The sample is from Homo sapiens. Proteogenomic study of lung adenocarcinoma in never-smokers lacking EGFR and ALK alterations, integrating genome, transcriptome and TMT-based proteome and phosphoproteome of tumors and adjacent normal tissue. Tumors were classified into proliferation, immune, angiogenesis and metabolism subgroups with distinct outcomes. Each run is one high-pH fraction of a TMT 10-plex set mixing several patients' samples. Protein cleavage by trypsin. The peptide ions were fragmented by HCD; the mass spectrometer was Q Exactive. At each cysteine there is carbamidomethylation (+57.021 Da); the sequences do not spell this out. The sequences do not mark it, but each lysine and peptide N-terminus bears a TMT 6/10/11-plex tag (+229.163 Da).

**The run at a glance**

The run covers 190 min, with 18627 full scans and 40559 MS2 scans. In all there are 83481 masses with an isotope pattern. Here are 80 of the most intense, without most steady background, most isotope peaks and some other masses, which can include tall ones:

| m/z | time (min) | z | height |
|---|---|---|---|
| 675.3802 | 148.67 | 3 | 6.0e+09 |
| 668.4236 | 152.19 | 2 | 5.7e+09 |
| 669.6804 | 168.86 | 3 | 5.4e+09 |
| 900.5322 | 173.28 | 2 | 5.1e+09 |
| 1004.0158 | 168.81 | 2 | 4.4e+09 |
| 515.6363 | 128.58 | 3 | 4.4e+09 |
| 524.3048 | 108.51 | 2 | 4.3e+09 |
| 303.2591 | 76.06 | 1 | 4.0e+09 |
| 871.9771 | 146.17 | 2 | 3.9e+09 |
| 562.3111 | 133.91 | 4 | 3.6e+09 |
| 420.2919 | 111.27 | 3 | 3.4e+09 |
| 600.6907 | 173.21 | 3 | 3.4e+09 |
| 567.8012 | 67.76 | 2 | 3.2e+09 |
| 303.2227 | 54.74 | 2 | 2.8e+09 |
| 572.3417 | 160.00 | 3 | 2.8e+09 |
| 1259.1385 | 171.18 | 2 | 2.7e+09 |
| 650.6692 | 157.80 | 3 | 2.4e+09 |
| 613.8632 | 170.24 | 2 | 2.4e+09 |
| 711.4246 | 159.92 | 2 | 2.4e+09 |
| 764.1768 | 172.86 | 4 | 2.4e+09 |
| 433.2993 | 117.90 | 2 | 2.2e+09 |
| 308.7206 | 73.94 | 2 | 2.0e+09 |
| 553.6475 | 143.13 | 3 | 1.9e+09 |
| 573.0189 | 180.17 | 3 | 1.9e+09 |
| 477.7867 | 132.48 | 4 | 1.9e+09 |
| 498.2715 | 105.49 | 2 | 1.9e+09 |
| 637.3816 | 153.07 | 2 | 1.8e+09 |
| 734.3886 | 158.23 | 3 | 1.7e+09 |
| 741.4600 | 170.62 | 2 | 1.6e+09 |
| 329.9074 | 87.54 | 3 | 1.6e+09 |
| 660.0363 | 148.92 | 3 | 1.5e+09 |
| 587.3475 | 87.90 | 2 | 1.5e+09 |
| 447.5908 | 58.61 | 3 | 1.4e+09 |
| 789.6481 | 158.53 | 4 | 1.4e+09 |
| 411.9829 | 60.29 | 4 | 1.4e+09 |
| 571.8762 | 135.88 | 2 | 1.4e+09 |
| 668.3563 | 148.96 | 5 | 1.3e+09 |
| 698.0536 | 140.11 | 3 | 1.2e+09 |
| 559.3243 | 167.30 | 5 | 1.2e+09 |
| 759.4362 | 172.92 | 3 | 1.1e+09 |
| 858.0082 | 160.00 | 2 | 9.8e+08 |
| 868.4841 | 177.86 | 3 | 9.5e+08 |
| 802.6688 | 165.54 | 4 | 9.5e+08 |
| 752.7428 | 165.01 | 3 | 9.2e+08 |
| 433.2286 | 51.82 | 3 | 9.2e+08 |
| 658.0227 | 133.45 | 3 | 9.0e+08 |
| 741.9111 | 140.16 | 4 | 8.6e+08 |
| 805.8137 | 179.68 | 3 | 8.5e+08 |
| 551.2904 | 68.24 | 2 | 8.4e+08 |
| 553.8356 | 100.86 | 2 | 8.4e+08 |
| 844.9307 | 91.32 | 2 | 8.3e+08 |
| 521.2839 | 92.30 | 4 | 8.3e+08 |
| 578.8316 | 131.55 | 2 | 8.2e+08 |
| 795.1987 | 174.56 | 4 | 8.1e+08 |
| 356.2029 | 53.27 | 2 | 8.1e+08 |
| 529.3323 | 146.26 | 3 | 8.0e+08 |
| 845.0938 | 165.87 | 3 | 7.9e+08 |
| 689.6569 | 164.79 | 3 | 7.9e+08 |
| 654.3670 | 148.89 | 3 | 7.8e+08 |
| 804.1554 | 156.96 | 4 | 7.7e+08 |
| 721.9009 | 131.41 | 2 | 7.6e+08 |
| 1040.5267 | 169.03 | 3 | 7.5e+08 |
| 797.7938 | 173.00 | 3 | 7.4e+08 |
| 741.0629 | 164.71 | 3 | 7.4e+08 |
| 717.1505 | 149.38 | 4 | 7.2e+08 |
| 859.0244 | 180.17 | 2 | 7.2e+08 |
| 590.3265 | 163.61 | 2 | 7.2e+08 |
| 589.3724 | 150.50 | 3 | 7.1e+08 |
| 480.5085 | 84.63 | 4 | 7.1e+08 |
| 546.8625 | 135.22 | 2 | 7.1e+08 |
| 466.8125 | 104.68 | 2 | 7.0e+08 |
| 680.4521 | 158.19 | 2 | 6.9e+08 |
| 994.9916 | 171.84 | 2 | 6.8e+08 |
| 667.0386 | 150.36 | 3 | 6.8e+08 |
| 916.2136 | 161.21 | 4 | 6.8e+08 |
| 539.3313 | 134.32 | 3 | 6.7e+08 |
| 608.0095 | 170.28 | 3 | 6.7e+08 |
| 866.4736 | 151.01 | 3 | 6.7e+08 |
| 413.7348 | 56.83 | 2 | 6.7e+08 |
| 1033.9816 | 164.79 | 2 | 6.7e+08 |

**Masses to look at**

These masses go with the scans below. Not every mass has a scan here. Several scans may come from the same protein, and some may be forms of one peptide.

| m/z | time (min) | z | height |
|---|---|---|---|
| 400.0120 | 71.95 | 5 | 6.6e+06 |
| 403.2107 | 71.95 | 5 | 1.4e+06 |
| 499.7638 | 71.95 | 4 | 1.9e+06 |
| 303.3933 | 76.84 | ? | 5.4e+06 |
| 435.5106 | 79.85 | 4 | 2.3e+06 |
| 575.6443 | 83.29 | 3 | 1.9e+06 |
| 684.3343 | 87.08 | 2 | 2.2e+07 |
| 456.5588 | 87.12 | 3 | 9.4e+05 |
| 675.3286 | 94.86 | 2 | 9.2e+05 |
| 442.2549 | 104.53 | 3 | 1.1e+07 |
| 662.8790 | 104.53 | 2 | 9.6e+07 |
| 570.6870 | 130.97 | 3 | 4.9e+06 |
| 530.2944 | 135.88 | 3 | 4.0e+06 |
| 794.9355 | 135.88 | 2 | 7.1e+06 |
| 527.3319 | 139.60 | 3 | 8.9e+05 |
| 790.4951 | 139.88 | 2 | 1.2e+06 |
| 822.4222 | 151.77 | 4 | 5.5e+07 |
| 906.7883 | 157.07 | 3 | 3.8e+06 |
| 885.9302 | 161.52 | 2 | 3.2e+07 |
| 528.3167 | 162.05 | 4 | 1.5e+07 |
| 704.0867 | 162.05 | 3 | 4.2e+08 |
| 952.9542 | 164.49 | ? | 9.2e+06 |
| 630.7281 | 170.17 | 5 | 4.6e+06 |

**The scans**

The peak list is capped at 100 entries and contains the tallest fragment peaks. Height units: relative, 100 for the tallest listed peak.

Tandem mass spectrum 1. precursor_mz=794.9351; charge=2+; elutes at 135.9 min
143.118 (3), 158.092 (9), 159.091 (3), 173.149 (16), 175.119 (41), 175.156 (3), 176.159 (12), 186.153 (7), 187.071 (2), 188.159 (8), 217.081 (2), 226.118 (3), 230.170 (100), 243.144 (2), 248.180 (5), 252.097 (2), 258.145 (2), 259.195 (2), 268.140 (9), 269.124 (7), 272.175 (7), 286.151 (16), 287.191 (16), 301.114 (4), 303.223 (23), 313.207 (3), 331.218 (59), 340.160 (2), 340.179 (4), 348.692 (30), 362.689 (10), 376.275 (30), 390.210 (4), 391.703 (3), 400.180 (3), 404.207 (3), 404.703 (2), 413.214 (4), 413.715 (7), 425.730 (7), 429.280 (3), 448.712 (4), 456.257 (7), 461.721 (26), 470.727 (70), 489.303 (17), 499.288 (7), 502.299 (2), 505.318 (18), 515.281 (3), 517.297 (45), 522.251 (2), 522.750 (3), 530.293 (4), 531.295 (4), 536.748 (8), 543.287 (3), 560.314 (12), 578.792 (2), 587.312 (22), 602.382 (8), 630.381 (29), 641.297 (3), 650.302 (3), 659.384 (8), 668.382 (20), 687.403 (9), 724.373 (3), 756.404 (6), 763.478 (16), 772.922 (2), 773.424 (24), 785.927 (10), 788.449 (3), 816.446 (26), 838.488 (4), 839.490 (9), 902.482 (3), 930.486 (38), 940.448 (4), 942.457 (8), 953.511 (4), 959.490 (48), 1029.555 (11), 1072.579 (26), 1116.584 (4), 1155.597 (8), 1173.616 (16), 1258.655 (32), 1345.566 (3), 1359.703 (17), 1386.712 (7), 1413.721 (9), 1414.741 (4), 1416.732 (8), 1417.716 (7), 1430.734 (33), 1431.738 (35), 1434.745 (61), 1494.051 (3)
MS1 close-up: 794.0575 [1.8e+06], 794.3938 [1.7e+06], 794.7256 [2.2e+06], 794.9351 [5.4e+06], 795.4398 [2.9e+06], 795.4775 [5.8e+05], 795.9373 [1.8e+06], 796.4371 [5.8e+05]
Interpreted peaks: 175.12 [y1]; 560.31 [y5]; 659.38 [y6]; 773.42 [y7]; 959.49 [y9]; 1072.58 [y10]; 1258.66 [y11]; 331.22 [b1]; 517.30 [b2]; 630.38 [b3]; 687.40 [b4]; 816.45 [b5]; 930.49 [b6]; 1029.56 [b7]; 1116.58 [b8]; 1173.62 [b9]; 1414.74 [b11]; 158.09 [y1-NH3]; 286.15 [y2-NH3]; 456.26 [y4-NH3]; 543.29 [y5-NH3]; 756.40 [y7-NH3]; 942.46 [y9-NH3]; 499.29 [b2-H2O]; 1155.60 [b9-H2O]; 303.22 [a1]; 489.30 [a2]; 602.38 [a3]; 788.45 [a5]; 785.93 [precursor-H2O 2+]; 187.07 [int GE]; 258.15 [int SGL]; 301.11 [int GEN]; 400.18 [int GENV]; 159.09 [Imm-W]; 230.17 [tag ion]
Rank 1: TWIGENVSGLQR, 0.99
From: Coactosin-like protein (COTL1, Q14019)

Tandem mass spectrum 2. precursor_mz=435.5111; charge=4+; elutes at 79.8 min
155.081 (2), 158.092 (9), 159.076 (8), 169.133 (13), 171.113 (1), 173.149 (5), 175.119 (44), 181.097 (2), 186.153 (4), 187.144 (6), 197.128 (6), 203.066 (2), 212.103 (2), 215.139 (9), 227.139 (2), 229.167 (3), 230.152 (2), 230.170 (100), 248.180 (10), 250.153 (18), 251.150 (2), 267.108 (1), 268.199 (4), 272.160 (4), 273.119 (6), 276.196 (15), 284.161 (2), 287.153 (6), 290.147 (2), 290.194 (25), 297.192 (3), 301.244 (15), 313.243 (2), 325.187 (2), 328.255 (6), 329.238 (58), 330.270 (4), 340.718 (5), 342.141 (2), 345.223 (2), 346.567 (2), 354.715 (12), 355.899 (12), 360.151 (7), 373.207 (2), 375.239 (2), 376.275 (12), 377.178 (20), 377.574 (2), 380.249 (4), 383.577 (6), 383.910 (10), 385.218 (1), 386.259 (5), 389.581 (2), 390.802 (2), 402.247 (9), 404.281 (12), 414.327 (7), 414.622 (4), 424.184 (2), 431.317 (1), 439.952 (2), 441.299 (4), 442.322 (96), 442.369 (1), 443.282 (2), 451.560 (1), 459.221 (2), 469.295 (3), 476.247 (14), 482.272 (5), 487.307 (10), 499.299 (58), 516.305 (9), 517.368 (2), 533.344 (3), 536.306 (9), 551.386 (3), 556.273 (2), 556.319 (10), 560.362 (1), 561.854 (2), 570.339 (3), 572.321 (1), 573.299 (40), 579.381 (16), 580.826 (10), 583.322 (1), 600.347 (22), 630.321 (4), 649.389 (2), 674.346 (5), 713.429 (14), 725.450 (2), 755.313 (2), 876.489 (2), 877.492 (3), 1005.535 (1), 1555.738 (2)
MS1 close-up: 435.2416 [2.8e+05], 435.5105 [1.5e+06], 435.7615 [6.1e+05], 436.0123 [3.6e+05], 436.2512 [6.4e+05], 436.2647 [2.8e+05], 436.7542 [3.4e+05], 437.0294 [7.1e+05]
Interpreted peaks: 175.12 [y1]; 290.15 [y2]; 377.18 [y3]; 476.25 [y4]; 573.30 [y5]; 287.15 [y5 2+]; 674.35 [y6]; 516.31 [y7 2+]; 580.83 [y8 2+]; 329.24 [b1]; 442.32 [b2]; 579.38 [b3]; 290.19 [b3 2+]; 354.72 [b4 2+]; 533.34 [b5 2+]; 355.90 [b5 3+]; 389.58 [b6 3+]; 725.45 [b9 2+]; 158.09 [y1-NH3]; 273.12 [y2-NH3]; 360.15 [y3-NH3]; 459.22 [y4-NH3]; 556.27 [y5-NH3]; 301.24 [a1]; 414.33 [a2]; 551.39 [a3]; 169.13 [int PV-CO]; 197.13 [int PV]; 203.07 [int SD]; 251.15 [int LH]; 267.11 [int HE]; 284.16 [int PVS]; 469.30 [int EK-H2O]; 487.31 [int EK]; 230.17 [tag ion]
Rank 1: VLHEKTPVSDR, 0.99
From: Albumin (ALB, P02768)

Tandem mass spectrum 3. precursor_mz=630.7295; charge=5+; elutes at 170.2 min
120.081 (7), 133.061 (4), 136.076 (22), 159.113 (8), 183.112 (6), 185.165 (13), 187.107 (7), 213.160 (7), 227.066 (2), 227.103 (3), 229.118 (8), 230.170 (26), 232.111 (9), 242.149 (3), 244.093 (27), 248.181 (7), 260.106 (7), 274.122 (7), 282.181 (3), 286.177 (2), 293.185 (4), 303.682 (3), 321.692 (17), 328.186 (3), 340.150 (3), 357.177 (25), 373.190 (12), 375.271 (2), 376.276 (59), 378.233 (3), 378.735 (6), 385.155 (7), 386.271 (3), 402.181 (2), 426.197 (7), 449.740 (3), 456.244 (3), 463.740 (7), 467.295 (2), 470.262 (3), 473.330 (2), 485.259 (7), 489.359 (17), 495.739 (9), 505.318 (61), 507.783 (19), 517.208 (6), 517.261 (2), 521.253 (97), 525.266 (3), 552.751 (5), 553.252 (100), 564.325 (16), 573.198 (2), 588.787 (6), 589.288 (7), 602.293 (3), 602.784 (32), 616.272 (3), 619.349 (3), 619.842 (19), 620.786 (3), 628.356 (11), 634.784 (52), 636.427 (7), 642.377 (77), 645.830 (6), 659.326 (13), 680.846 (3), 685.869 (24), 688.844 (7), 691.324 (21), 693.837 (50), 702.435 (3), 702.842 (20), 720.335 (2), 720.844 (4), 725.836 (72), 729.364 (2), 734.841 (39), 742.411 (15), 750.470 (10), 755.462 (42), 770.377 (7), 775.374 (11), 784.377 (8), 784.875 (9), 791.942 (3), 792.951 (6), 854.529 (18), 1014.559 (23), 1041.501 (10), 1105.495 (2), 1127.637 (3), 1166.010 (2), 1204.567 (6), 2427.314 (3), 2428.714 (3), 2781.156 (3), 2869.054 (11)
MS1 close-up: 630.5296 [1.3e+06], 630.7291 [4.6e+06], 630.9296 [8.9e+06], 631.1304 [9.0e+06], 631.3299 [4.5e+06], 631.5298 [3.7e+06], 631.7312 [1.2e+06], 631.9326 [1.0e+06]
Interpreted peaks: 376.28 [y1]; 505.32 [y2]; 642.38 [y3]; 321.69 [y3 2+]; 755.46 [y4]; 378.23 [y4 2+]; 854.53 [y5]; 1014.56 [y6]; 507.78 [y6 2+]; 1127.64 [y7]; 564.33 [y7 2+]; 628.36 [y8 2+]; 685.87 [y9 2+]; 742.41 [y10 2+]; 791.94 [y11 2+]; 386.27 [b1]; 495.74 [b6 2+]; 1105.50 [b7]; 553.25 [b7 2+]; 634.78 [b8 2+]; 691.32 [b9 2+]; 734.84 [b10 2+]; 784.38 [b11 2+]; 619.35 [y8-H2O 2+]; 619.84 [y8-NH3 2+]; 1041.50 [b7-CH4SO]; 1204.57 [b8-CH4SO]; 725.84 [b10-H2O 2+]; 775.37 [b11-H2O 2+]; 159.11 [int SV-CO]; 185.17 [int VL-CO]; 187.11 [int SV]; 213.16 [int VL]; 229.12 [int LN(+0.98)]; 232.11 [int CV-CO]; 242.15 [int QL]; 244.09 [int N(+0.98)Q]; 260.11 [int CV]; 274.12 [int LC]; 286.18 [int SVV]; 328.19 [int VLN(+0.98)]; 357.18 [int LN(+0.98)Q]; 373.19 [int LCV]; 402.18 [int QLC]; 456.24 [int VLN(+0.98)Q]; 470.26 [int LN(+0.98)QL]; 517.21 [int N(+0.98)QLC]; 573.20 [int PCAED]; 136.08 [Imm-Y]; 230.17 [tag ion]; 784.88 [b11 2+ isotope]
Rank 1: RM(+15.99)PCAEDYLSVVLN(+0.98)QLCVLHEK, 0.80; or RMP(+15.99)CAEDYLSVVLN(+0.98)QLCVLHEK, 0.10
Too few site-determining ions to place the modification firmly.
From: Albumin (ALB, P02768)

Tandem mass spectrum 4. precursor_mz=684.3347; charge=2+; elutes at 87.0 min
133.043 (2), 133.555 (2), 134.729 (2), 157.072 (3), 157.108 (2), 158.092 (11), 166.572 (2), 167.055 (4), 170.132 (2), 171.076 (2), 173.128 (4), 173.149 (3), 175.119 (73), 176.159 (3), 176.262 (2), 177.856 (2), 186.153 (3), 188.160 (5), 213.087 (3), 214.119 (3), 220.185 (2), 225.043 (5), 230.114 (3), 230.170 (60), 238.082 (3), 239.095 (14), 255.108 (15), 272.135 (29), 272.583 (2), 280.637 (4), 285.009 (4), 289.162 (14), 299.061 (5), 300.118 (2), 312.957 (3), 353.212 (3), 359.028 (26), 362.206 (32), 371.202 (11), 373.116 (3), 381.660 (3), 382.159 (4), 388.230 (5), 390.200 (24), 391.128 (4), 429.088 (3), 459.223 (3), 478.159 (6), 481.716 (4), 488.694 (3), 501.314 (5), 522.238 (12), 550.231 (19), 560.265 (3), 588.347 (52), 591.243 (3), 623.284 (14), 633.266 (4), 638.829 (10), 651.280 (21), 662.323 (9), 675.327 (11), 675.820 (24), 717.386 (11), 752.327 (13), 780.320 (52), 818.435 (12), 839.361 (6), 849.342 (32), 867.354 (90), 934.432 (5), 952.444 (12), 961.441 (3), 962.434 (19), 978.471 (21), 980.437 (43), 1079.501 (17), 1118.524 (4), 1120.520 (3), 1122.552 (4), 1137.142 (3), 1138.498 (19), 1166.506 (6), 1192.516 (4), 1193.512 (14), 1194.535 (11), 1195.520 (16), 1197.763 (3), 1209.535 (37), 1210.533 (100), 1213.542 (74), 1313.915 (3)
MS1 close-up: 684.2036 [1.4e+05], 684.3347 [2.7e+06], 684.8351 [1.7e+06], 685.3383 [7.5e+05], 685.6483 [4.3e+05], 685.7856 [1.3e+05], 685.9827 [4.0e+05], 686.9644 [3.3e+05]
Interpreted peaks: 175.12 [y1]; 289.16 [y2]; 388.23 [y3]; 501.31 [y4]; 588.35 [y5]; 717.39 [y6]; 818.44 [y7]; 978.47 [y8]; 390.20 [b1]; 550.23 [b2]; 651.28 [b3]; 780.32 [b4]; 867.35 [b5]; 980.44 [b6]; 1079.50 [b7]; 157.11 [y1-H2O]; 158.09 [y1-NH3]; 272.14 [y2-NH3]; 371.20 [y3-NH3]; 961.44 [y8-NH3]; 633.27 [b3-H2O]; 849.34 [b5-H2O]; 962.43 [b6-H2O]; 362.21 [a1]; 522.24 [a2]; 623.28 [a3]; 752.33 [a4]; 839.36 [a5]; 952.44 [a6]; 675.33 [precursor-H2O 2+]; 675.82 [precursor-NH3 2+]; 214.12 [int VN]; 373.12 [int CTE-H2O]; 391.13 [int CTE]; 478.16 [int CTES]; 133.04 [Imm-C(cam)]; 230.17 [tag ion]
Rank 1: CCTESLVNR, 0.99
From: Albumin (ALB, P02768)

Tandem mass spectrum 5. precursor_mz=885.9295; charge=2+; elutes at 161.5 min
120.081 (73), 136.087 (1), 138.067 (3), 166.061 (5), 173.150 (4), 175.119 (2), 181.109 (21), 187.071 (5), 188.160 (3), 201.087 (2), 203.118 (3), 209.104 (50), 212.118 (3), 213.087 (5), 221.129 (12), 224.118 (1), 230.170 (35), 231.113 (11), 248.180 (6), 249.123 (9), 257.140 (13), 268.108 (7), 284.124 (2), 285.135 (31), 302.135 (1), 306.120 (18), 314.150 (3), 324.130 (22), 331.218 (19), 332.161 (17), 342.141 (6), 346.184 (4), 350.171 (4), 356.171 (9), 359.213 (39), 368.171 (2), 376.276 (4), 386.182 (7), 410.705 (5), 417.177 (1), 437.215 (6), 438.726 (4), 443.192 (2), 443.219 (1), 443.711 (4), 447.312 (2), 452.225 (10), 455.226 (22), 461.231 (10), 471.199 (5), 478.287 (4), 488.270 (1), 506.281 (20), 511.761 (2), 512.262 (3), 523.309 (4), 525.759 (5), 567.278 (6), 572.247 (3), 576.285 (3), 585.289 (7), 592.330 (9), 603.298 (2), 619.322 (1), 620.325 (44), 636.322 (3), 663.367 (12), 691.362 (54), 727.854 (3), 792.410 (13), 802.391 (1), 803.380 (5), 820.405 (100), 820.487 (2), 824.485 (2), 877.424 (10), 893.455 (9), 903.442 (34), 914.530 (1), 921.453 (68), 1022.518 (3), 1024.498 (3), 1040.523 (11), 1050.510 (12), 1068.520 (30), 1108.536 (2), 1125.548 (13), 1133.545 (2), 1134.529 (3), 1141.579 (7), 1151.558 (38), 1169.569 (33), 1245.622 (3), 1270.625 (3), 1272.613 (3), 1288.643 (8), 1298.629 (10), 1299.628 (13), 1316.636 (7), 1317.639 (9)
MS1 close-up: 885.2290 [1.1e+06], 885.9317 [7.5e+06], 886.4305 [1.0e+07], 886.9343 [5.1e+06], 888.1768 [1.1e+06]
Interpreted peaks: 455.23 [y4]; 359.21 [b1]; 506.28 [b2]; 620.33 [b3]; 691.36 [b4]; 820.41 [b5]; 921.45 [b6]; 1068.52 [b7]; 1169.57 [b8]; 1316.64 [b9]; 437.22 [y4-H2O]; 488.27 [b2-H2O]; 603.30 [b3-NH3]; 802.39 [b5-H2O]; 803.38 [b5-NH3]; 903.44 [b6-H2O]; 1050.51 [b7-H2O]; 1298.63 [b9-H2O]; 331.22 [a1]; 478.29 [a2]; 592.33 [a3]; 663.37 [a4]; 792.41 [a5]; 893.46 [a6]; 1040.52 [a7]; 1141.58 [a8]; 1288.64 [a9]; 877.42 [precursor-NH3 2+]; 181.11 [int HA-CO]; 187.07 [int AD]; 201.09 [int AE]; 209.10 [int HA]; 221.13 [int TF-CO]; 231.11 [int TF-H2O]; 249.12 [int TF]; 257.14 [int FH-CO]; 284.12 [int AET-H2O]; 285.14 [int FH]; 302.14 [int AET]; 324.13 [int HAD]; 332.16 [int TFT-H2O]; 350.17 [int TFT]; 356.17 [int FHA]; 368.17 [int TFH-H2O]; 386.18 [int TFH]; 471.20 [int FHAD]; 120.08 [Imm-F]; 230.17 [tag ion]; 1299.63 [b9-H2O isotope]; 1317.64 [b9 isotope]
Rank 1: EFNAETFTFHADI, 0.99
From: Albumin (ALB, P02768)

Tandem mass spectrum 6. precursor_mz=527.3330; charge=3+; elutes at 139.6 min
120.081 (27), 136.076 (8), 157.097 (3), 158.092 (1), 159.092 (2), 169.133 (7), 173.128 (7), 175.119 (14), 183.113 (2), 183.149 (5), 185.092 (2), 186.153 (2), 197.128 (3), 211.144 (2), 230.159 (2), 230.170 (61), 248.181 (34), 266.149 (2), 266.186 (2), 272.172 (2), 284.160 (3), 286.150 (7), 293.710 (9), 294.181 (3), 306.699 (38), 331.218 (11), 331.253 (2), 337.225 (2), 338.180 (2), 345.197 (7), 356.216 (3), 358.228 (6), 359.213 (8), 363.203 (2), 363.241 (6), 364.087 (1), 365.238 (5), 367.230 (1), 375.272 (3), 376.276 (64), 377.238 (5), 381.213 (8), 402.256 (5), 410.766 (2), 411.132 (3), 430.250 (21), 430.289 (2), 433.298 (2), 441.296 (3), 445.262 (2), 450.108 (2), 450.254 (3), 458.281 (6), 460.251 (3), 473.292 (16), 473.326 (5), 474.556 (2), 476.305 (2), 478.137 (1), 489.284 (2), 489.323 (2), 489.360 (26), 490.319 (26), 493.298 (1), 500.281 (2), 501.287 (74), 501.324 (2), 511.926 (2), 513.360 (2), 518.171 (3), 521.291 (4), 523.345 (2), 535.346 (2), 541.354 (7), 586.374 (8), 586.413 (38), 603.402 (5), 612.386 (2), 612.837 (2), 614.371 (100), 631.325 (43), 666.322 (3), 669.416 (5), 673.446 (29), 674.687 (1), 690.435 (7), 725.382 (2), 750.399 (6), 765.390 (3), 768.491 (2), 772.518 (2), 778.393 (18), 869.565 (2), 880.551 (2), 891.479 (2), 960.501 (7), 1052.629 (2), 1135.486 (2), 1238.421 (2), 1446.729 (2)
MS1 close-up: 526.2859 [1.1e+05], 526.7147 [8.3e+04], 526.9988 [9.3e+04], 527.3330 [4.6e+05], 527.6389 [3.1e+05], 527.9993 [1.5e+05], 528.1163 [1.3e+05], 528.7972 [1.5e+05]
Interpreted peaks: 376.28 [y1]; 489.36 [y2]; 586.41 [y3]; 293.71 [y3 2+]; 673.45 [y4]; 337.23 [y4 2+]; 772.52 [y5]; 869.57 [y6]; 359.21 [b1]; 430.25 [b2]; 501.29 [b3]; 614.37 [b4]; 331.22 [a1]; 402.26 [a2]; 473.29 [a3]; 586.37 [a4]; 157.10 [int SP-CO]; 169.13 [int PV-CO]; 183.15 [int LP-CO]; 185.09 [int SP]; 197.13 [int PV]; 211.14 [int LP]; 266.15 [int PVS-H2O]; 284.16 [int PVS]; 294.18 [int PPV]; 381.21 [int PPVS]; 230.17 [tag ion]
Rank 1: EAALPPVSPLK, 0.99
From: Eukaryotic translation initiation factor 4 gamma 1 (EIF4G1, Q04637)

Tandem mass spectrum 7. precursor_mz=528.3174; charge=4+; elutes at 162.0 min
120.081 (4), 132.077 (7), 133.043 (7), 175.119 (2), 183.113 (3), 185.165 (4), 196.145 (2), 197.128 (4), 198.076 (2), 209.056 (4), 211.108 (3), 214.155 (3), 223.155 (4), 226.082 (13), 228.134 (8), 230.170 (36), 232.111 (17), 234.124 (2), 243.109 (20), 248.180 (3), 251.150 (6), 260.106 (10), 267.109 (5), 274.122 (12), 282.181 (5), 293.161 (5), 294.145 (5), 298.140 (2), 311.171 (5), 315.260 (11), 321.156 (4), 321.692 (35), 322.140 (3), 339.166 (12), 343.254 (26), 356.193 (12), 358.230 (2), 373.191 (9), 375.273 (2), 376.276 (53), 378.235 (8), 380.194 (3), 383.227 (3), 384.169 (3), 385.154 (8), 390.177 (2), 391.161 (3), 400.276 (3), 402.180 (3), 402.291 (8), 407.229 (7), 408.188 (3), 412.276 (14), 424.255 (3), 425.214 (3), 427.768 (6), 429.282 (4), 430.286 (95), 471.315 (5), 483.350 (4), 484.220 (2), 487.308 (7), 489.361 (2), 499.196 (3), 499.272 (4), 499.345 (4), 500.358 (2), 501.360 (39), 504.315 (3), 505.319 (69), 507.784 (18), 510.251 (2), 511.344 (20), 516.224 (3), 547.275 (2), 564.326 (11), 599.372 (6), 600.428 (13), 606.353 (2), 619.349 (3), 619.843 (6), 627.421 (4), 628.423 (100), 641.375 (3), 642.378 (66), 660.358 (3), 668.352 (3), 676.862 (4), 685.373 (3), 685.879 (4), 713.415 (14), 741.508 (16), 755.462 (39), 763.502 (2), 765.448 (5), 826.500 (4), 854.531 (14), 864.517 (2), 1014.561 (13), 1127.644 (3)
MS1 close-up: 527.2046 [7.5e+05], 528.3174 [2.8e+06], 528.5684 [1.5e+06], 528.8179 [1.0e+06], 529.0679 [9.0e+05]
Interpreted peaks: 376.28 [y1]; 505.32 [y2]; 642.38 [y3]; 321.69 [y3 2+]; 755.46 [y4]; 378.24 [y4 2+]; 854.53 [y5]; 427.77 [y5 2+]; 1014.56 [y6]; 507.78 [y6 2+]; 1127.64 [y7]; 564.33 [y7 2+]; 685.37 [y9 2+]; 343.25 [b1]; 430.29 [b2]; 628.42 [b4]; 741.51 [b5]; 487.31 [y2-H2O]; 499.27 [y6-NH3 2+]; 619.35 [y8-H2O 2+]; 619.84 [y8-NH3 2+]; 676.86 [y9-NH3 2+]; 412.28 [b2-H2O]; 511.34 [b3-H2O]; 315.26 [a1]; 402.29 [a2]; 501.36 [a3]; 600.43 [a4]; 223.16 [int LH-CO]; 228.13 [int LN]; 232.11 [int CV-CO]; 243.11 [int NQ]; 251.15 [int LH]; 260.11 [int CV]; 267.11 [int HE]; 274.12 [int LC]; 356.19 [int LNQ]; 373.19 [int LCV]; 380.19 [int LHE]; 402.18 [int QLC]; 510.25 [int CVLH]; 516.22 [int NQLC]; 133.04 [Imm-C(cam)]; 230.17 [tag ion]; 685.88 [y9 2+ isotope]
Rank 1: LSVVLNQLCVLHEK, 0.99
From: Albumin (ALB, P02768)

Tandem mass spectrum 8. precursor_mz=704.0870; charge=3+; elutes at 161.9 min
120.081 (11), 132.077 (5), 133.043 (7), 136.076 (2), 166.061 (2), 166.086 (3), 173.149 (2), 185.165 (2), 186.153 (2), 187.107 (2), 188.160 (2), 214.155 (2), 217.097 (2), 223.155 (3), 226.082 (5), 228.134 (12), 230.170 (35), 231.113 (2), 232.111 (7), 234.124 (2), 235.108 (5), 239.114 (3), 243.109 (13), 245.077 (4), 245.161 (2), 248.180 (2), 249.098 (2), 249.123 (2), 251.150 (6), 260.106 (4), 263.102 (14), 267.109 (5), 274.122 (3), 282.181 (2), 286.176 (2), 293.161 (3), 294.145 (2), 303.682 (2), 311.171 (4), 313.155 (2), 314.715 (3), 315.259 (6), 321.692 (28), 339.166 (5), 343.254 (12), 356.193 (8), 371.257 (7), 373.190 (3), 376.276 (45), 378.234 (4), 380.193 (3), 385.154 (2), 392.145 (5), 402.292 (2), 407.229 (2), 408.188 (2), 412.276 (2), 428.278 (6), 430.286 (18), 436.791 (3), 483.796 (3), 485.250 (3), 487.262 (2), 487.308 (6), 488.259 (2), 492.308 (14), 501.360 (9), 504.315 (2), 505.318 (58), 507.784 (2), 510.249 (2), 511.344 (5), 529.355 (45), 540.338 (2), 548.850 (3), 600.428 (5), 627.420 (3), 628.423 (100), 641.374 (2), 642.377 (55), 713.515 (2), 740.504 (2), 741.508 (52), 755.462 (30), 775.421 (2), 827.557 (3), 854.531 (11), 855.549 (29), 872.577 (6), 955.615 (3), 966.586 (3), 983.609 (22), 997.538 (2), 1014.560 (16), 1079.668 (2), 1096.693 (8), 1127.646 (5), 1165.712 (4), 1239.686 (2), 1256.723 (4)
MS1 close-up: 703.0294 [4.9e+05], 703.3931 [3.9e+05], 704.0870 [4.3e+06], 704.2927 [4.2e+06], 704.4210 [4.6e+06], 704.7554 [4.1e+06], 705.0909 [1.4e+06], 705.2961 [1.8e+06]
Same neutral mass as scan 7, in a different charge state and at about the same time. The peaks in common include that scan's y3, y3 2+, y4, y4 2+, y5, y6, y6 2+ and y7.
Interpreted peaks: 376.28 [y1]; 505.32 [y2]; 642.38 [y3]; 321.69 [y3 2+]; 755.46 [y4]; 378.23 [y4 2+]; 854.53 [y5]; 1014.56 [y6]; 507.78 [y6 2+]; 1127.65 [y7]; 343.25 [b1]; 430.29 [b2]; 529.36 [b3]; 628.42 [b4]; 741.51 [b5]; 855.55 [b6]; 983.61 [b7]; 1096.69 [b8]; 1256.72 [b9]; 487.31 [y2-H2O]; 997.54 [y6-NH3]; 412.28 [b2-H2O]; 511.34 [b3-H2O]; 966.59 [b7-NH3]; 1079.67 [b8-NH3]; 315.26 [a1]; 402.29 [a2]; 501.36 [a3]; 600.43 [a4]; 713.52 [a5]; 827.56 [a6]; 955.62 [a7]; 187.11 [int SV]; 223.16 [int LH-CO]; 228.13 [int LN]; 232.11 [int CV-CO]; 239.11 [int HE-CO]; 243.11 [int NQ]; 249.10 [int HE-H2O]; 251.15 [int LH]; 260.11 [int CV]; 267.11 [int HE]; 274.12 [int LC]; 286.18 [int SVV]; 356.19 [int LNQ]; 373.19 [int LCV]; 380.19 [int LHE]; 510.25 [int CVLH]; 133.04 [Imm-C(cam)]; 230.17 [tag ion]
Rank 1: LSVVLNQLCVLHEK, 0.99
From: Albumin (ALB, P02768)

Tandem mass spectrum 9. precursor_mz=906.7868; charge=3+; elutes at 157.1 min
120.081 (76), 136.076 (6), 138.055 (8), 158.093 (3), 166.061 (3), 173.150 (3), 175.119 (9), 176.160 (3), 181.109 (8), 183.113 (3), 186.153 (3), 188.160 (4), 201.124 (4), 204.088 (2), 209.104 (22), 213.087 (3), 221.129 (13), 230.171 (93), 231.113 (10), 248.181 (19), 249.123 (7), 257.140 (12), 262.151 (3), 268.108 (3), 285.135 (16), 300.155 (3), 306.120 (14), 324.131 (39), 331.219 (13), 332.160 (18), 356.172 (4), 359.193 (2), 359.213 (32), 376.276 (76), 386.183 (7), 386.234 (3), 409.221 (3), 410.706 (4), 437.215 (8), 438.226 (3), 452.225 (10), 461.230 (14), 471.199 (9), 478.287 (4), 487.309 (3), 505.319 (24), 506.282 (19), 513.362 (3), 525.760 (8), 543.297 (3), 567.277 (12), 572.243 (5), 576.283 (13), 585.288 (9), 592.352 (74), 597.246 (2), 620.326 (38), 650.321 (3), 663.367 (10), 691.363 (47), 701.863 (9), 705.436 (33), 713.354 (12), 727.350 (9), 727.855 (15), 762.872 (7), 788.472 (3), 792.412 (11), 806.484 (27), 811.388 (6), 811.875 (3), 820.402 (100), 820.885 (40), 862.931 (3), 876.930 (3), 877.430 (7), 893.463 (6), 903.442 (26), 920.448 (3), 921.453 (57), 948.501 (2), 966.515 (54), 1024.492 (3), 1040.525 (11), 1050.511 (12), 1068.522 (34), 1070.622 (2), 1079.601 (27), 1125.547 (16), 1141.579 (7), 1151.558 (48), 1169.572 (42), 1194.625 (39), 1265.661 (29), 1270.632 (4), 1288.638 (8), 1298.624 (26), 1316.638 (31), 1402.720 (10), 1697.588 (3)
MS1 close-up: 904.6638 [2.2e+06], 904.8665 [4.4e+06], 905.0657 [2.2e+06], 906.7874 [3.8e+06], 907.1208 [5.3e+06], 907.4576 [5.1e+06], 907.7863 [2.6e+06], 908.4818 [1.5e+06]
Against scan 5, this peptide measures about 947.49 Da heavier. Recurring here: scan 5's b2, b3, b4, b5, b6, b7, b8 and b9. Shifted by that mass: scan 5's y4 to 1402.72 (y10 here).
Interpreted peaks: 376.28 [y1]; 505.32 [y2]; 592.35 [y3]; 705.44 [y4]; 806.48 [y5]; 966.52 [y6]; 1079.60 [y7]; 1194.63 [y8]; 1265.66 [y9]; 1402.72 [y10]; 701.86 [y10 2+]; 359.21 [b1]; 506.28 [b2]; 620.33 [b3]; 691.36 [b4]; 820.40 [b5]; 921.45 [b6]; 1068.52 [b7]; 1169.57 [b8]; 1316.64 [b9]; 727.35 [b10 2+]; 762.87 [b11 2+]; 876.93 [b13 2+]; 487.31 [y2-H2O]; 788.47 [y5-H2O]; 948.50 [y6-H2O]; 903.44 [b6-H2O]; 1050.51 [b7-H2O]; 1151.56 [b8-H2O]; 1298.62 [b9-H2O]; 811.88 [b12-NH3 2+]; 331.22 [a1]; 478.29 [a2]; 663.37 [a4]; 792.41 [a5]; 893.46 [a6]; 1040.53 [a7]; 1141.58 [a8]; 1288.64 [a9]; 181.11 [int HA-CO]; 183.11 [int LS-H2O]; 201.12 [int LS]; 209.10 [int HA]; 221.13 [int TF-CO]; 231.11 [int TF-H2O]; 249.12 [int TF]; 257.14 [int FH-CO]; 285.14 [int FH]; 300.16 [int ADI]; 324.13 [int HAD]; 356.17 [int FHA]; 386.18 [int TFH]; 437.22 [int HADI]; 471.20 [int FHAD]; 120.08 [Imm-F]; 230.17 [tag ion]; 727.86 [b10 2+ isotope]
Rank 1: EFNAETFTFHADICTLSEK, 0.99
From: Albumin (ALB, P02768)

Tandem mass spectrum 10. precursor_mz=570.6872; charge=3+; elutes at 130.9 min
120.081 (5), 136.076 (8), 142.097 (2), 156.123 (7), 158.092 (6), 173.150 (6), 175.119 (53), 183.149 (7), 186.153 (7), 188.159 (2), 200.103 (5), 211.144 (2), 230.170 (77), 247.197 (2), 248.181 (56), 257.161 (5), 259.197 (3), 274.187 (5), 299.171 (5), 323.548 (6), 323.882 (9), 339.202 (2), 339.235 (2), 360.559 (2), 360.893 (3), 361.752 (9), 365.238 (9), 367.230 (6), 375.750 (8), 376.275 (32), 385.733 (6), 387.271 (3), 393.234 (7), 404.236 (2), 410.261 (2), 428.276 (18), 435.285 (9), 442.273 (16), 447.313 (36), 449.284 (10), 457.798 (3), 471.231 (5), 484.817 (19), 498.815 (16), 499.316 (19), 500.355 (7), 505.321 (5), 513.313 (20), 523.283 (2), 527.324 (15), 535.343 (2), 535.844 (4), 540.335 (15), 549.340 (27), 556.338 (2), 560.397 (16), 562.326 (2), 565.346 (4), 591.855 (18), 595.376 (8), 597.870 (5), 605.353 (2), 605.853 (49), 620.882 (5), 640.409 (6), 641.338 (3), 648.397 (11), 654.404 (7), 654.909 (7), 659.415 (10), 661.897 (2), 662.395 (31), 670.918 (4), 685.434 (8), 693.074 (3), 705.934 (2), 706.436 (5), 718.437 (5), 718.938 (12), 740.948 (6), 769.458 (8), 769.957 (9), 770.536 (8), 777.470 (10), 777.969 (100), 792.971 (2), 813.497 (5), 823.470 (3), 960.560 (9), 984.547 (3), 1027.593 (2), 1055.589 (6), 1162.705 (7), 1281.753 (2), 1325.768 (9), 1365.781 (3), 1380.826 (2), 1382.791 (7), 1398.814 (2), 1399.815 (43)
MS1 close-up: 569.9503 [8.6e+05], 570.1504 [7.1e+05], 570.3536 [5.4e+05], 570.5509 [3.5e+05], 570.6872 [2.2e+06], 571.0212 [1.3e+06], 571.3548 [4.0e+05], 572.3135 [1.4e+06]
Interpreted peaks: 175.12 [y1]; 274.19 [y2]; 387.27 [y3]; 500.36 [y4]; 685.43 [y6]; 813.50 [y7]; 960.56 [y8]; 659.42 [y9 2+]; 393.23 [b1]; 375.75 [b2 2+]; 449.28 [b3 2+]; 513.31 [b4 2+]; 605.85 [b6 2+]; 662.40 [b7 2+]; 718.94 [b8 2+]; 158.09 [y1-NH3]; 257.16 [y2-NH3]; 365.24 [a1]; 299.17 [int NAL]; 120.08 [Imm-F]; 136.08 [Imm-Y]; 230.17 [tag ion]
Rank 1: YKFQNALLVR, 0.99
From: Albumin (ALB, P02768)

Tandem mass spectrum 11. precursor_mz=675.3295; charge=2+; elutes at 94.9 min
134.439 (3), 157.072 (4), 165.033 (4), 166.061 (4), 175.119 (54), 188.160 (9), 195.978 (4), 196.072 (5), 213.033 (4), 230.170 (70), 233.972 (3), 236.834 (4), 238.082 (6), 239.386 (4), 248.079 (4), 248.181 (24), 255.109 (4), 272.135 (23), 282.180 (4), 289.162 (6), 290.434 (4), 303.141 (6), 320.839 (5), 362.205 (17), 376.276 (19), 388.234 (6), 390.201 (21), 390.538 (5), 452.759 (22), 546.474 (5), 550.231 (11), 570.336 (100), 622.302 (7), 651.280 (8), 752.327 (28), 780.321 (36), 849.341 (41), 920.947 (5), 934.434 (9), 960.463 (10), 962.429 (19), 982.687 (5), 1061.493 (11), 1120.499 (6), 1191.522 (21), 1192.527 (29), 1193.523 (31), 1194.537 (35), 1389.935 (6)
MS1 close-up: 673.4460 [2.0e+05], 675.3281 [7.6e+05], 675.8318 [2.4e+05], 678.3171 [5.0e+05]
Relative to scan 4, this peptide measures about 18.01 Da lighter. Shared peaks include that scan's b1, b2, b3, b4, y1, y2 and y3. Shifted by that mass: that scan's b5 to 849.34, b6 to 962.43, b7 to 1061.49, y5 to 570.34, y8 to 960.46.
Interpreted peaks: 175.12 [y1]; 289.16 [y2]; 388.23 [y3]; 570.34 [y5]; 960.46 [y8]; 390.20 [b1]; 550.23 [b2]; 651.28 [b3]; 780.32 [b4]; 849.34 [b5]; 962.43 [b6]; 1061.49 [b7]; 272.14 [y2-NH3]; 362.21 [a1]; 752.33 [a4]; 934.43 [a6]; 282.18 [int S(-18.01)LV]; 230.17 [tag ion]
Rank 1: CCTES(-18.01)LVNR, 0.90
From: Albumin (ALB, P02768)

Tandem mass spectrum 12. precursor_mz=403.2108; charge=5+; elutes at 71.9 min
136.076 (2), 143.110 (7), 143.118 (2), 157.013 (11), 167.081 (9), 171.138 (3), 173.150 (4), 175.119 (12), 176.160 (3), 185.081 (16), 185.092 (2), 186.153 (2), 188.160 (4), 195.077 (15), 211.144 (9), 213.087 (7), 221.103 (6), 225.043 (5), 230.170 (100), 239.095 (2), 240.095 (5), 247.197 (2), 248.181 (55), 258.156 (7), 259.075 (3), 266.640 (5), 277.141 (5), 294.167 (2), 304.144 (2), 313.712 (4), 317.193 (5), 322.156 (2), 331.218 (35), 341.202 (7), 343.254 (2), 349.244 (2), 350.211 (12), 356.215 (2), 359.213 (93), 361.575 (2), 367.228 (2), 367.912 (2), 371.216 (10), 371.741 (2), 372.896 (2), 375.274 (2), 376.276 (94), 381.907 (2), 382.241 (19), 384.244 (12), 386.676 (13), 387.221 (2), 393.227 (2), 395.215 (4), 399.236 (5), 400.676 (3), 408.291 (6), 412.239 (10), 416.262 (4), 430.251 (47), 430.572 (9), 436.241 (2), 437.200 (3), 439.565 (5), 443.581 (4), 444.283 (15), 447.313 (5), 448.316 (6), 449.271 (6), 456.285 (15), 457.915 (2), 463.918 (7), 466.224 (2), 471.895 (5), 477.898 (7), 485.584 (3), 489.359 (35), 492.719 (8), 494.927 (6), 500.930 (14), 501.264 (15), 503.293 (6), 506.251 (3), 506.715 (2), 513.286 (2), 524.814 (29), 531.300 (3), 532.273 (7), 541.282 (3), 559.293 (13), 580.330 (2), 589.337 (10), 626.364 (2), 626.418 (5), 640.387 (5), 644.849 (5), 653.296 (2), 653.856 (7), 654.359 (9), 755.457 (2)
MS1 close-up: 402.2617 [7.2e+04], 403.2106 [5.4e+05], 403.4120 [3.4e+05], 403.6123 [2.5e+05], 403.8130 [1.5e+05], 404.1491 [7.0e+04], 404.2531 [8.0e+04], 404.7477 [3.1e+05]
Interpreted peaks: 376.28 [y1]; 489.36 [y2]; 626.42 [y3]; 313.71 [y3 2+]; 755.46 [y4]; 456.29 [y5 2+]; 524.81 [y6 2+]; 350.21 [y6 3+]; 589.34 [y7 2+]; 393.23 [y7 3+]; 653.86 [y8 2+]; 436.24 [y8 3+]; 359.21 [b1]; 430.25 [b2]; 559.29 [b3]; 580.33 [y7-H2O 2+]; 644.85 [y8-H2O 2+]; 412.24 [b2-H2O]; 541.28 [b3-H2O]; 331.22 [a1]; 531.30 [a3]; 294.17 [int HR]; 230.17 [tag ion]; 654.36 [y8 2+ isotope]
Rank 1: EAEM(+15.99)EEHREHIK, 0.99
From: Eukaryotic translation initiation factor 4 gamma 1 (EIF4G1, Q04637)

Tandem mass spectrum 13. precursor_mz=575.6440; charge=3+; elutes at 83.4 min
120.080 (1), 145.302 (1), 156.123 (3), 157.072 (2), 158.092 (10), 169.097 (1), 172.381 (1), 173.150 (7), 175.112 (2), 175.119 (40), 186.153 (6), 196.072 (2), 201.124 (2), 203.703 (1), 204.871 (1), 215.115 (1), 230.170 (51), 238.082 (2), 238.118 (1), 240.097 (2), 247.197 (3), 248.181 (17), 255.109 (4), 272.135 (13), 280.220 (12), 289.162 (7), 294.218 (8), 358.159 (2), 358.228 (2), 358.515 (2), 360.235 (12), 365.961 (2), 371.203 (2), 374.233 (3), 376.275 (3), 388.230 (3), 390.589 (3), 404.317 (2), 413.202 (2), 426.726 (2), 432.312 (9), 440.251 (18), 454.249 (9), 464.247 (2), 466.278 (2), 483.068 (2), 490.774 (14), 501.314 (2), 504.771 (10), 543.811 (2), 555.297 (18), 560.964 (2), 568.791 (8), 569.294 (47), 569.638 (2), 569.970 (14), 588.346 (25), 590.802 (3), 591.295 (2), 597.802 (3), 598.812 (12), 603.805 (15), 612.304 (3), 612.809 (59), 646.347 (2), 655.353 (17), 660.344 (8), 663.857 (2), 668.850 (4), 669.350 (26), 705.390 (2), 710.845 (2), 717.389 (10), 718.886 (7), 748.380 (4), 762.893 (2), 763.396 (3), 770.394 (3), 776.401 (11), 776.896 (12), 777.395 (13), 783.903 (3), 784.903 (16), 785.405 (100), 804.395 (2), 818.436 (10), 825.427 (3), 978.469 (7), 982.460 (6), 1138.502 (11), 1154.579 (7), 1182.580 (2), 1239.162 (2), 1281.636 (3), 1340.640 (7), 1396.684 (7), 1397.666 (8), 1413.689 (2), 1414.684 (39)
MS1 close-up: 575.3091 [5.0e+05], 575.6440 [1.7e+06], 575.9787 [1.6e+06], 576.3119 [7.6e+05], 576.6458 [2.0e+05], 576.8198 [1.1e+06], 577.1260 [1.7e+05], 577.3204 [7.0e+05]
Compared with scan 4, this peptide measures about 357.26 Da heavier. Recurring here: scan 4's y1, y2, y3, y4, y5, y6, y7 and y8.
Interpreted peaks: 175.12 [y1]; 289.16 [y2]; 388.23 [y3]; 501.31 [y4]; 588.35 [y5]; 717.39 [y6]; 818.44 [y7]; 978.47 [y8]; 1138.50 [y9]; 294.22 [b1 2+]; 374.23 [b2 2+]; 454.25 [b3 2+]; 504.77 [b4 2+]; 569.29 [b5 2+]; 612.81 [b6 2+]; 669.35 [b7 2+]; 718.89 [b8 2+]; 158.09 [y1-NH3]; 272.14 [y2-NH3]; 371.20 [y3-NH3]; 603.81 [b6-H2O 2+]; 660.34 [b7-H2O 2+]; 569.64 [precursor-H2O 3+]; 569.97 [precursor-NH3 3+]; 230.17 [tag ion]
Rank 1: KCCTESLVNR, 0.99
From: Albumin (ALB, P02768)

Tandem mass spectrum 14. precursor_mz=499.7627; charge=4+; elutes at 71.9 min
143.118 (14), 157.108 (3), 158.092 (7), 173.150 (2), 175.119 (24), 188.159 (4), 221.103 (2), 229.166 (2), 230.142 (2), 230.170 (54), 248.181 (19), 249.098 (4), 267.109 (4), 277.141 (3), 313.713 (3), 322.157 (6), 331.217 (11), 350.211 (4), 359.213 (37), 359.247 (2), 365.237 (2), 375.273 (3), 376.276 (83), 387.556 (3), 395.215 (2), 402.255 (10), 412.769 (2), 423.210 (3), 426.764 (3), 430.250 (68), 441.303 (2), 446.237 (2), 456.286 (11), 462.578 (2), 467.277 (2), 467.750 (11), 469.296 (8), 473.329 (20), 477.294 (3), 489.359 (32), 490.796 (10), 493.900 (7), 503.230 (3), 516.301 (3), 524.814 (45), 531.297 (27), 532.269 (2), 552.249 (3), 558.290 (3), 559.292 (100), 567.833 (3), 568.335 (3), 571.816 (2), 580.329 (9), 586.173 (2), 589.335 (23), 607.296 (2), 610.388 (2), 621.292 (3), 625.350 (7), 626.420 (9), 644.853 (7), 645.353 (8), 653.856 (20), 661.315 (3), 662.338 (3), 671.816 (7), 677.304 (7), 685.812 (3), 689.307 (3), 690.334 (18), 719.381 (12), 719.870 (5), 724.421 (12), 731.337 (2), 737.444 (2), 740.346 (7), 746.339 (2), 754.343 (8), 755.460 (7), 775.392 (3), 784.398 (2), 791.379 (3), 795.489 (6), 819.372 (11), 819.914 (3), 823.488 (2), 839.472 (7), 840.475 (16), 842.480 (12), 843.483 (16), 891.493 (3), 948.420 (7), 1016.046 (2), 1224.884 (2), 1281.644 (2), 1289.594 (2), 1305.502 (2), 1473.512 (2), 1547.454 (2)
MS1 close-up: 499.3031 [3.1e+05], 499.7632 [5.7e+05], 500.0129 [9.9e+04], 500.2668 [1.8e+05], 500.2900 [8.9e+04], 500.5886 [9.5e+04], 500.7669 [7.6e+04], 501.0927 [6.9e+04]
Relative to scan 12, this peptide measures about 16.00 Da lighter. The peaks in common include that scan's y3, y3 2+, y4, y5 2+, y6 2+, y6 3+, y7 2+ and y8 2+.
Interpreted peaks: 376.28 [y1]; 489.36 [y2]; 626.42 [y3]; 313.71 [y3 2+]; 755.46 [y4]; 456.29 [y5 2+]; 524.81 [y6 2+]; 350.21 [y6 3+]; 589.34 [y7 2+]; 653.86 [y8 2+]; 719.38 [y9 2+]; 359.21 [b1]; 430.25 [b2]; 559.29 [b3]; 690.33 [b4]; 819.37 [b5]; 948.42 [b6]; 621.29 [b8 2+]; 685.81 [b9 2+]; 754.34 [b10 2+]; 503.23 [b10 3+]; 359.25 [y1-NH3]; 737.44 [y4-H2O]; 516.30 [y6-NH3 2+]; 580.33 [y7-H2O 2+]; 644.85 [y8-H2O 2+]; 775.39 [y10-NH3 2+]; 677.30 [b9-NH3 2+]; 331.22 [a1]; 402.26 [a2]; 531.30 [a3]; 662.34 [a4]; 791.38 [a5]; 249.10 [int EH-H2O]; 267.11 [int EH]; 423.21 [int EHR]; 552.25 [int EEHR]; 230.17 [tag ion]; 645.35 [y8-H2O 2+ isotope]
Rank 1: EAEMEEHREHIK, 0.99
From: Eukaryotic translation initiation factor 4 gamma 1 (EIF4G1, Q04637)

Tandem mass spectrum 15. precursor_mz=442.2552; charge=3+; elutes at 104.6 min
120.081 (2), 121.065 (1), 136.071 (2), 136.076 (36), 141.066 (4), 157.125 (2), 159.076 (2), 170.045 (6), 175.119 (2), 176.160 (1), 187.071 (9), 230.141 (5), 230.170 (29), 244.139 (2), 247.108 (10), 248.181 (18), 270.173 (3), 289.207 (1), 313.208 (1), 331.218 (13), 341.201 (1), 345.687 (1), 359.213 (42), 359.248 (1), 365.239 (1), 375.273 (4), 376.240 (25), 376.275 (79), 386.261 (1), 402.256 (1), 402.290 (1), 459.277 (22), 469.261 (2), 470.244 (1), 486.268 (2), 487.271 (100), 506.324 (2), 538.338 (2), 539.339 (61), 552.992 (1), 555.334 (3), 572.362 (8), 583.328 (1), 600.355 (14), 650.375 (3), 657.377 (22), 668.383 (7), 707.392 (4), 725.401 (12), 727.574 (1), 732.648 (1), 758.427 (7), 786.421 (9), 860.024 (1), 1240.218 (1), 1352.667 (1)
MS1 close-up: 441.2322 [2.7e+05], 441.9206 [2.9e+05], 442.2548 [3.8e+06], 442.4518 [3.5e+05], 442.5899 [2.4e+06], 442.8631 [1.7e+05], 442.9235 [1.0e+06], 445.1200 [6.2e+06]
Interpreted peaks: 376.28 [y1]; 539.34 [y2]; 270.17 [y2 2+]; 668.38 [y3]; 725.40 [y4]; 359.21 [b1]; 487.27 [b2]; 600.36 [b3]; 657.38 [b4]; 786.42 [b5]; 359.25 [y1-NH3]; 650.38 [y3-H2O]; 707.39 [y4-H2O]; 469.26 [b2-H2O]; 470.24 [b2-NH3]; 583.33 [b3-NH3]; 331.22 [a1]; 459.28 [a2]; 572.36 [a3]; 758.43 [a5]; 159.08 [int GE-CO]; 187.07 [int GE]; 136.08 [Imm-Y]; 230.17 [tag ion]
Rank 1: EQLGEYK, 0.99
From: Albumin (ALB, P02768)

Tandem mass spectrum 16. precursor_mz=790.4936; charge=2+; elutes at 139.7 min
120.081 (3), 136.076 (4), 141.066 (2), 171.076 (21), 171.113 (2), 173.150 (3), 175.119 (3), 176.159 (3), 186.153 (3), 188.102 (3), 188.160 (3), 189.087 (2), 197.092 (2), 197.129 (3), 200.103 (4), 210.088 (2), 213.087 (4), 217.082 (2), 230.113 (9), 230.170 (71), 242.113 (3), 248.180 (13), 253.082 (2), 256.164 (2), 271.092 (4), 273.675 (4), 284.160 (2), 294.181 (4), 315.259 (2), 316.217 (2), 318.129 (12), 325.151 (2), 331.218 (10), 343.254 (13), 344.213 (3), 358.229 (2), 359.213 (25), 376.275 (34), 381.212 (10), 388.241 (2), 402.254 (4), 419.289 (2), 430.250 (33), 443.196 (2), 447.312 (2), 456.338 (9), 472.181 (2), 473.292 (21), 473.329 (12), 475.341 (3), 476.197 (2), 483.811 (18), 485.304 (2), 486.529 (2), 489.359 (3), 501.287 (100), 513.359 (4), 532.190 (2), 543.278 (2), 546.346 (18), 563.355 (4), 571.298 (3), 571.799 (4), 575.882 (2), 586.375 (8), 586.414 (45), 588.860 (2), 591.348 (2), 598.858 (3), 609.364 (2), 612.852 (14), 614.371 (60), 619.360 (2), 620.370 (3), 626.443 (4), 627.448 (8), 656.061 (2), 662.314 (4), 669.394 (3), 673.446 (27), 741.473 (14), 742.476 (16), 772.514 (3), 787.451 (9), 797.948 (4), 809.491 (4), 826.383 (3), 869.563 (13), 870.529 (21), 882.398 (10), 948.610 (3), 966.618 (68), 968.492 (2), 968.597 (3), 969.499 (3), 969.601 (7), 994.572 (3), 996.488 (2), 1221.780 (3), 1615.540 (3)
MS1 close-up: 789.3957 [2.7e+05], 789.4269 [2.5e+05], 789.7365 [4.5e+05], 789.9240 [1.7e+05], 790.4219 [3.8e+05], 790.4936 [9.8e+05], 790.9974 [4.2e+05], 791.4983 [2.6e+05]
Same neutral mass as scan 6, at another charge and at about the same time. Shared peaks include that scan's b3, b4, y1, y2, y3, y4, y5 and y6.
Interpreted peaks: 376.28 [y1]; 489.36 [y2]; 586.41 [y3]; 673.45 [y4]; 772.51 [y5]; 869.56 [y6]; 966.62 [y7]; 483.81 [y7 2+]; 575.88 [y9 2+]; 1221.78 [y10]; 359.21 [b1]; 430.25 [b2]; 501.29 [b3]; 614.37 [b4]; 994.57 [b8]; 948.61 [y7-H2O]; 331.22 [a1]; 402.25 [a2]; 473.29 [a3]; 586.38 [a4]; 197.13 [int PV]; 256.16 [int AAL]; 284.16 [int PVS]; 294.18 [int PPV]; 381.21 [int PPVS]; 591.35 [int PPVSPL]; 230.17 [tag ion]
Rank 1: EAALPPVSPLK, 0.99
From: Eukaryotic translation initiation factor 4 gamma 1 (EIF4G1, Q04637)

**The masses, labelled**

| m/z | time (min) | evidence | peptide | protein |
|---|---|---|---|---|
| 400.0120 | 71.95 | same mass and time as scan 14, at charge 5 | EAEMEEHREHIK | EIF4G1 |
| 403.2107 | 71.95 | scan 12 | EAEM(+15.99)EEHREHIK | EIF4G1 |
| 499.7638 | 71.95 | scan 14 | EAEMEEHREHIK | EIF4G1 |
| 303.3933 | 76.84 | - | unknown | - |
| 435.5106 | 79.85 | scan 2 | VLHEKTPVSDR | ALB |
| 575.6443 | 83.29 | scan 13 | KCCTESLVNR | ALB |
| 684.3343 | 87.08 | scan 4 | CCTESLVNR | ALB |
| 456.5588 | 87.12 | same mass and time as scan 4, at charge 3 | CCTESLVNR | ALB |
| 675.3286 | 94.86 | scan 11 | CCTES(-18.01)LVNR | ALB |
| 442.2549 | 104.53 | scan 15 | EQLGEYK | ALB |
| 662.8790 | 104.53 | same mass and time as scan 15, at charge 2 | EQLGEYK | ALB |
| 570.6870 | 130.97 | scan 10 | YKFQNALLVR | ALB |
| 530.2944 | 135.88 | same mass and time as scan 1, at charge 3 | TWIGENVSGLQR | COTL1 |
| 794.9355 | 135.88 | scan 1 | TWIGENVSGLQR | COTL1 |
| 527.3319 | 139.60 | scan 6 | EAALPPVSPLK | EIF4G1 |
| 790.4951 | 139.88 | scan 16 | EAALPPVSPLK | EIF4G1 |
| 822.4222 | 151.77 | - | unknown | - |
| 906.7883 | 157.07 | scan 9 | EFNAETFTFHADICTLSEK | ALB |
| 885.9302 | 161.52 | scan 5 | EFNAETFTFHADI | ALB |
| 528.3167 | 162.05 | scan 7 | LSVVLNQLCVLHEK | ALB |
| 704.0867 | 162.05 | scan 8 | LSVVLNQLCVLHEK | ALB |
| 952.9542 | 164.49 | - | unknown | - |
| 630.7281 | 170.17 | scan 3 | RM(+15.99)PCAEDYLSVVLN(+0.98)QLCVLHEK (site uncertain) | ALB |

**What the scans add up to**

- Scans 2, 3, 4, 5, 7, 8, 9, 10, 11, 13 and 15: 9 peptides of Albumin (ALB, P02768). These scans cover residues 420-434, 469-496, 499-508 and 525-543 of its 609 residues.
- Scans 6, 12, 14 and 16: 2 peptides of Eukaryotic translation initiation factor 4 gamma 1 (EIF4G1, Q04637). These scans cover residues 1008-1019 and 1224-1234 of its 1599 residues.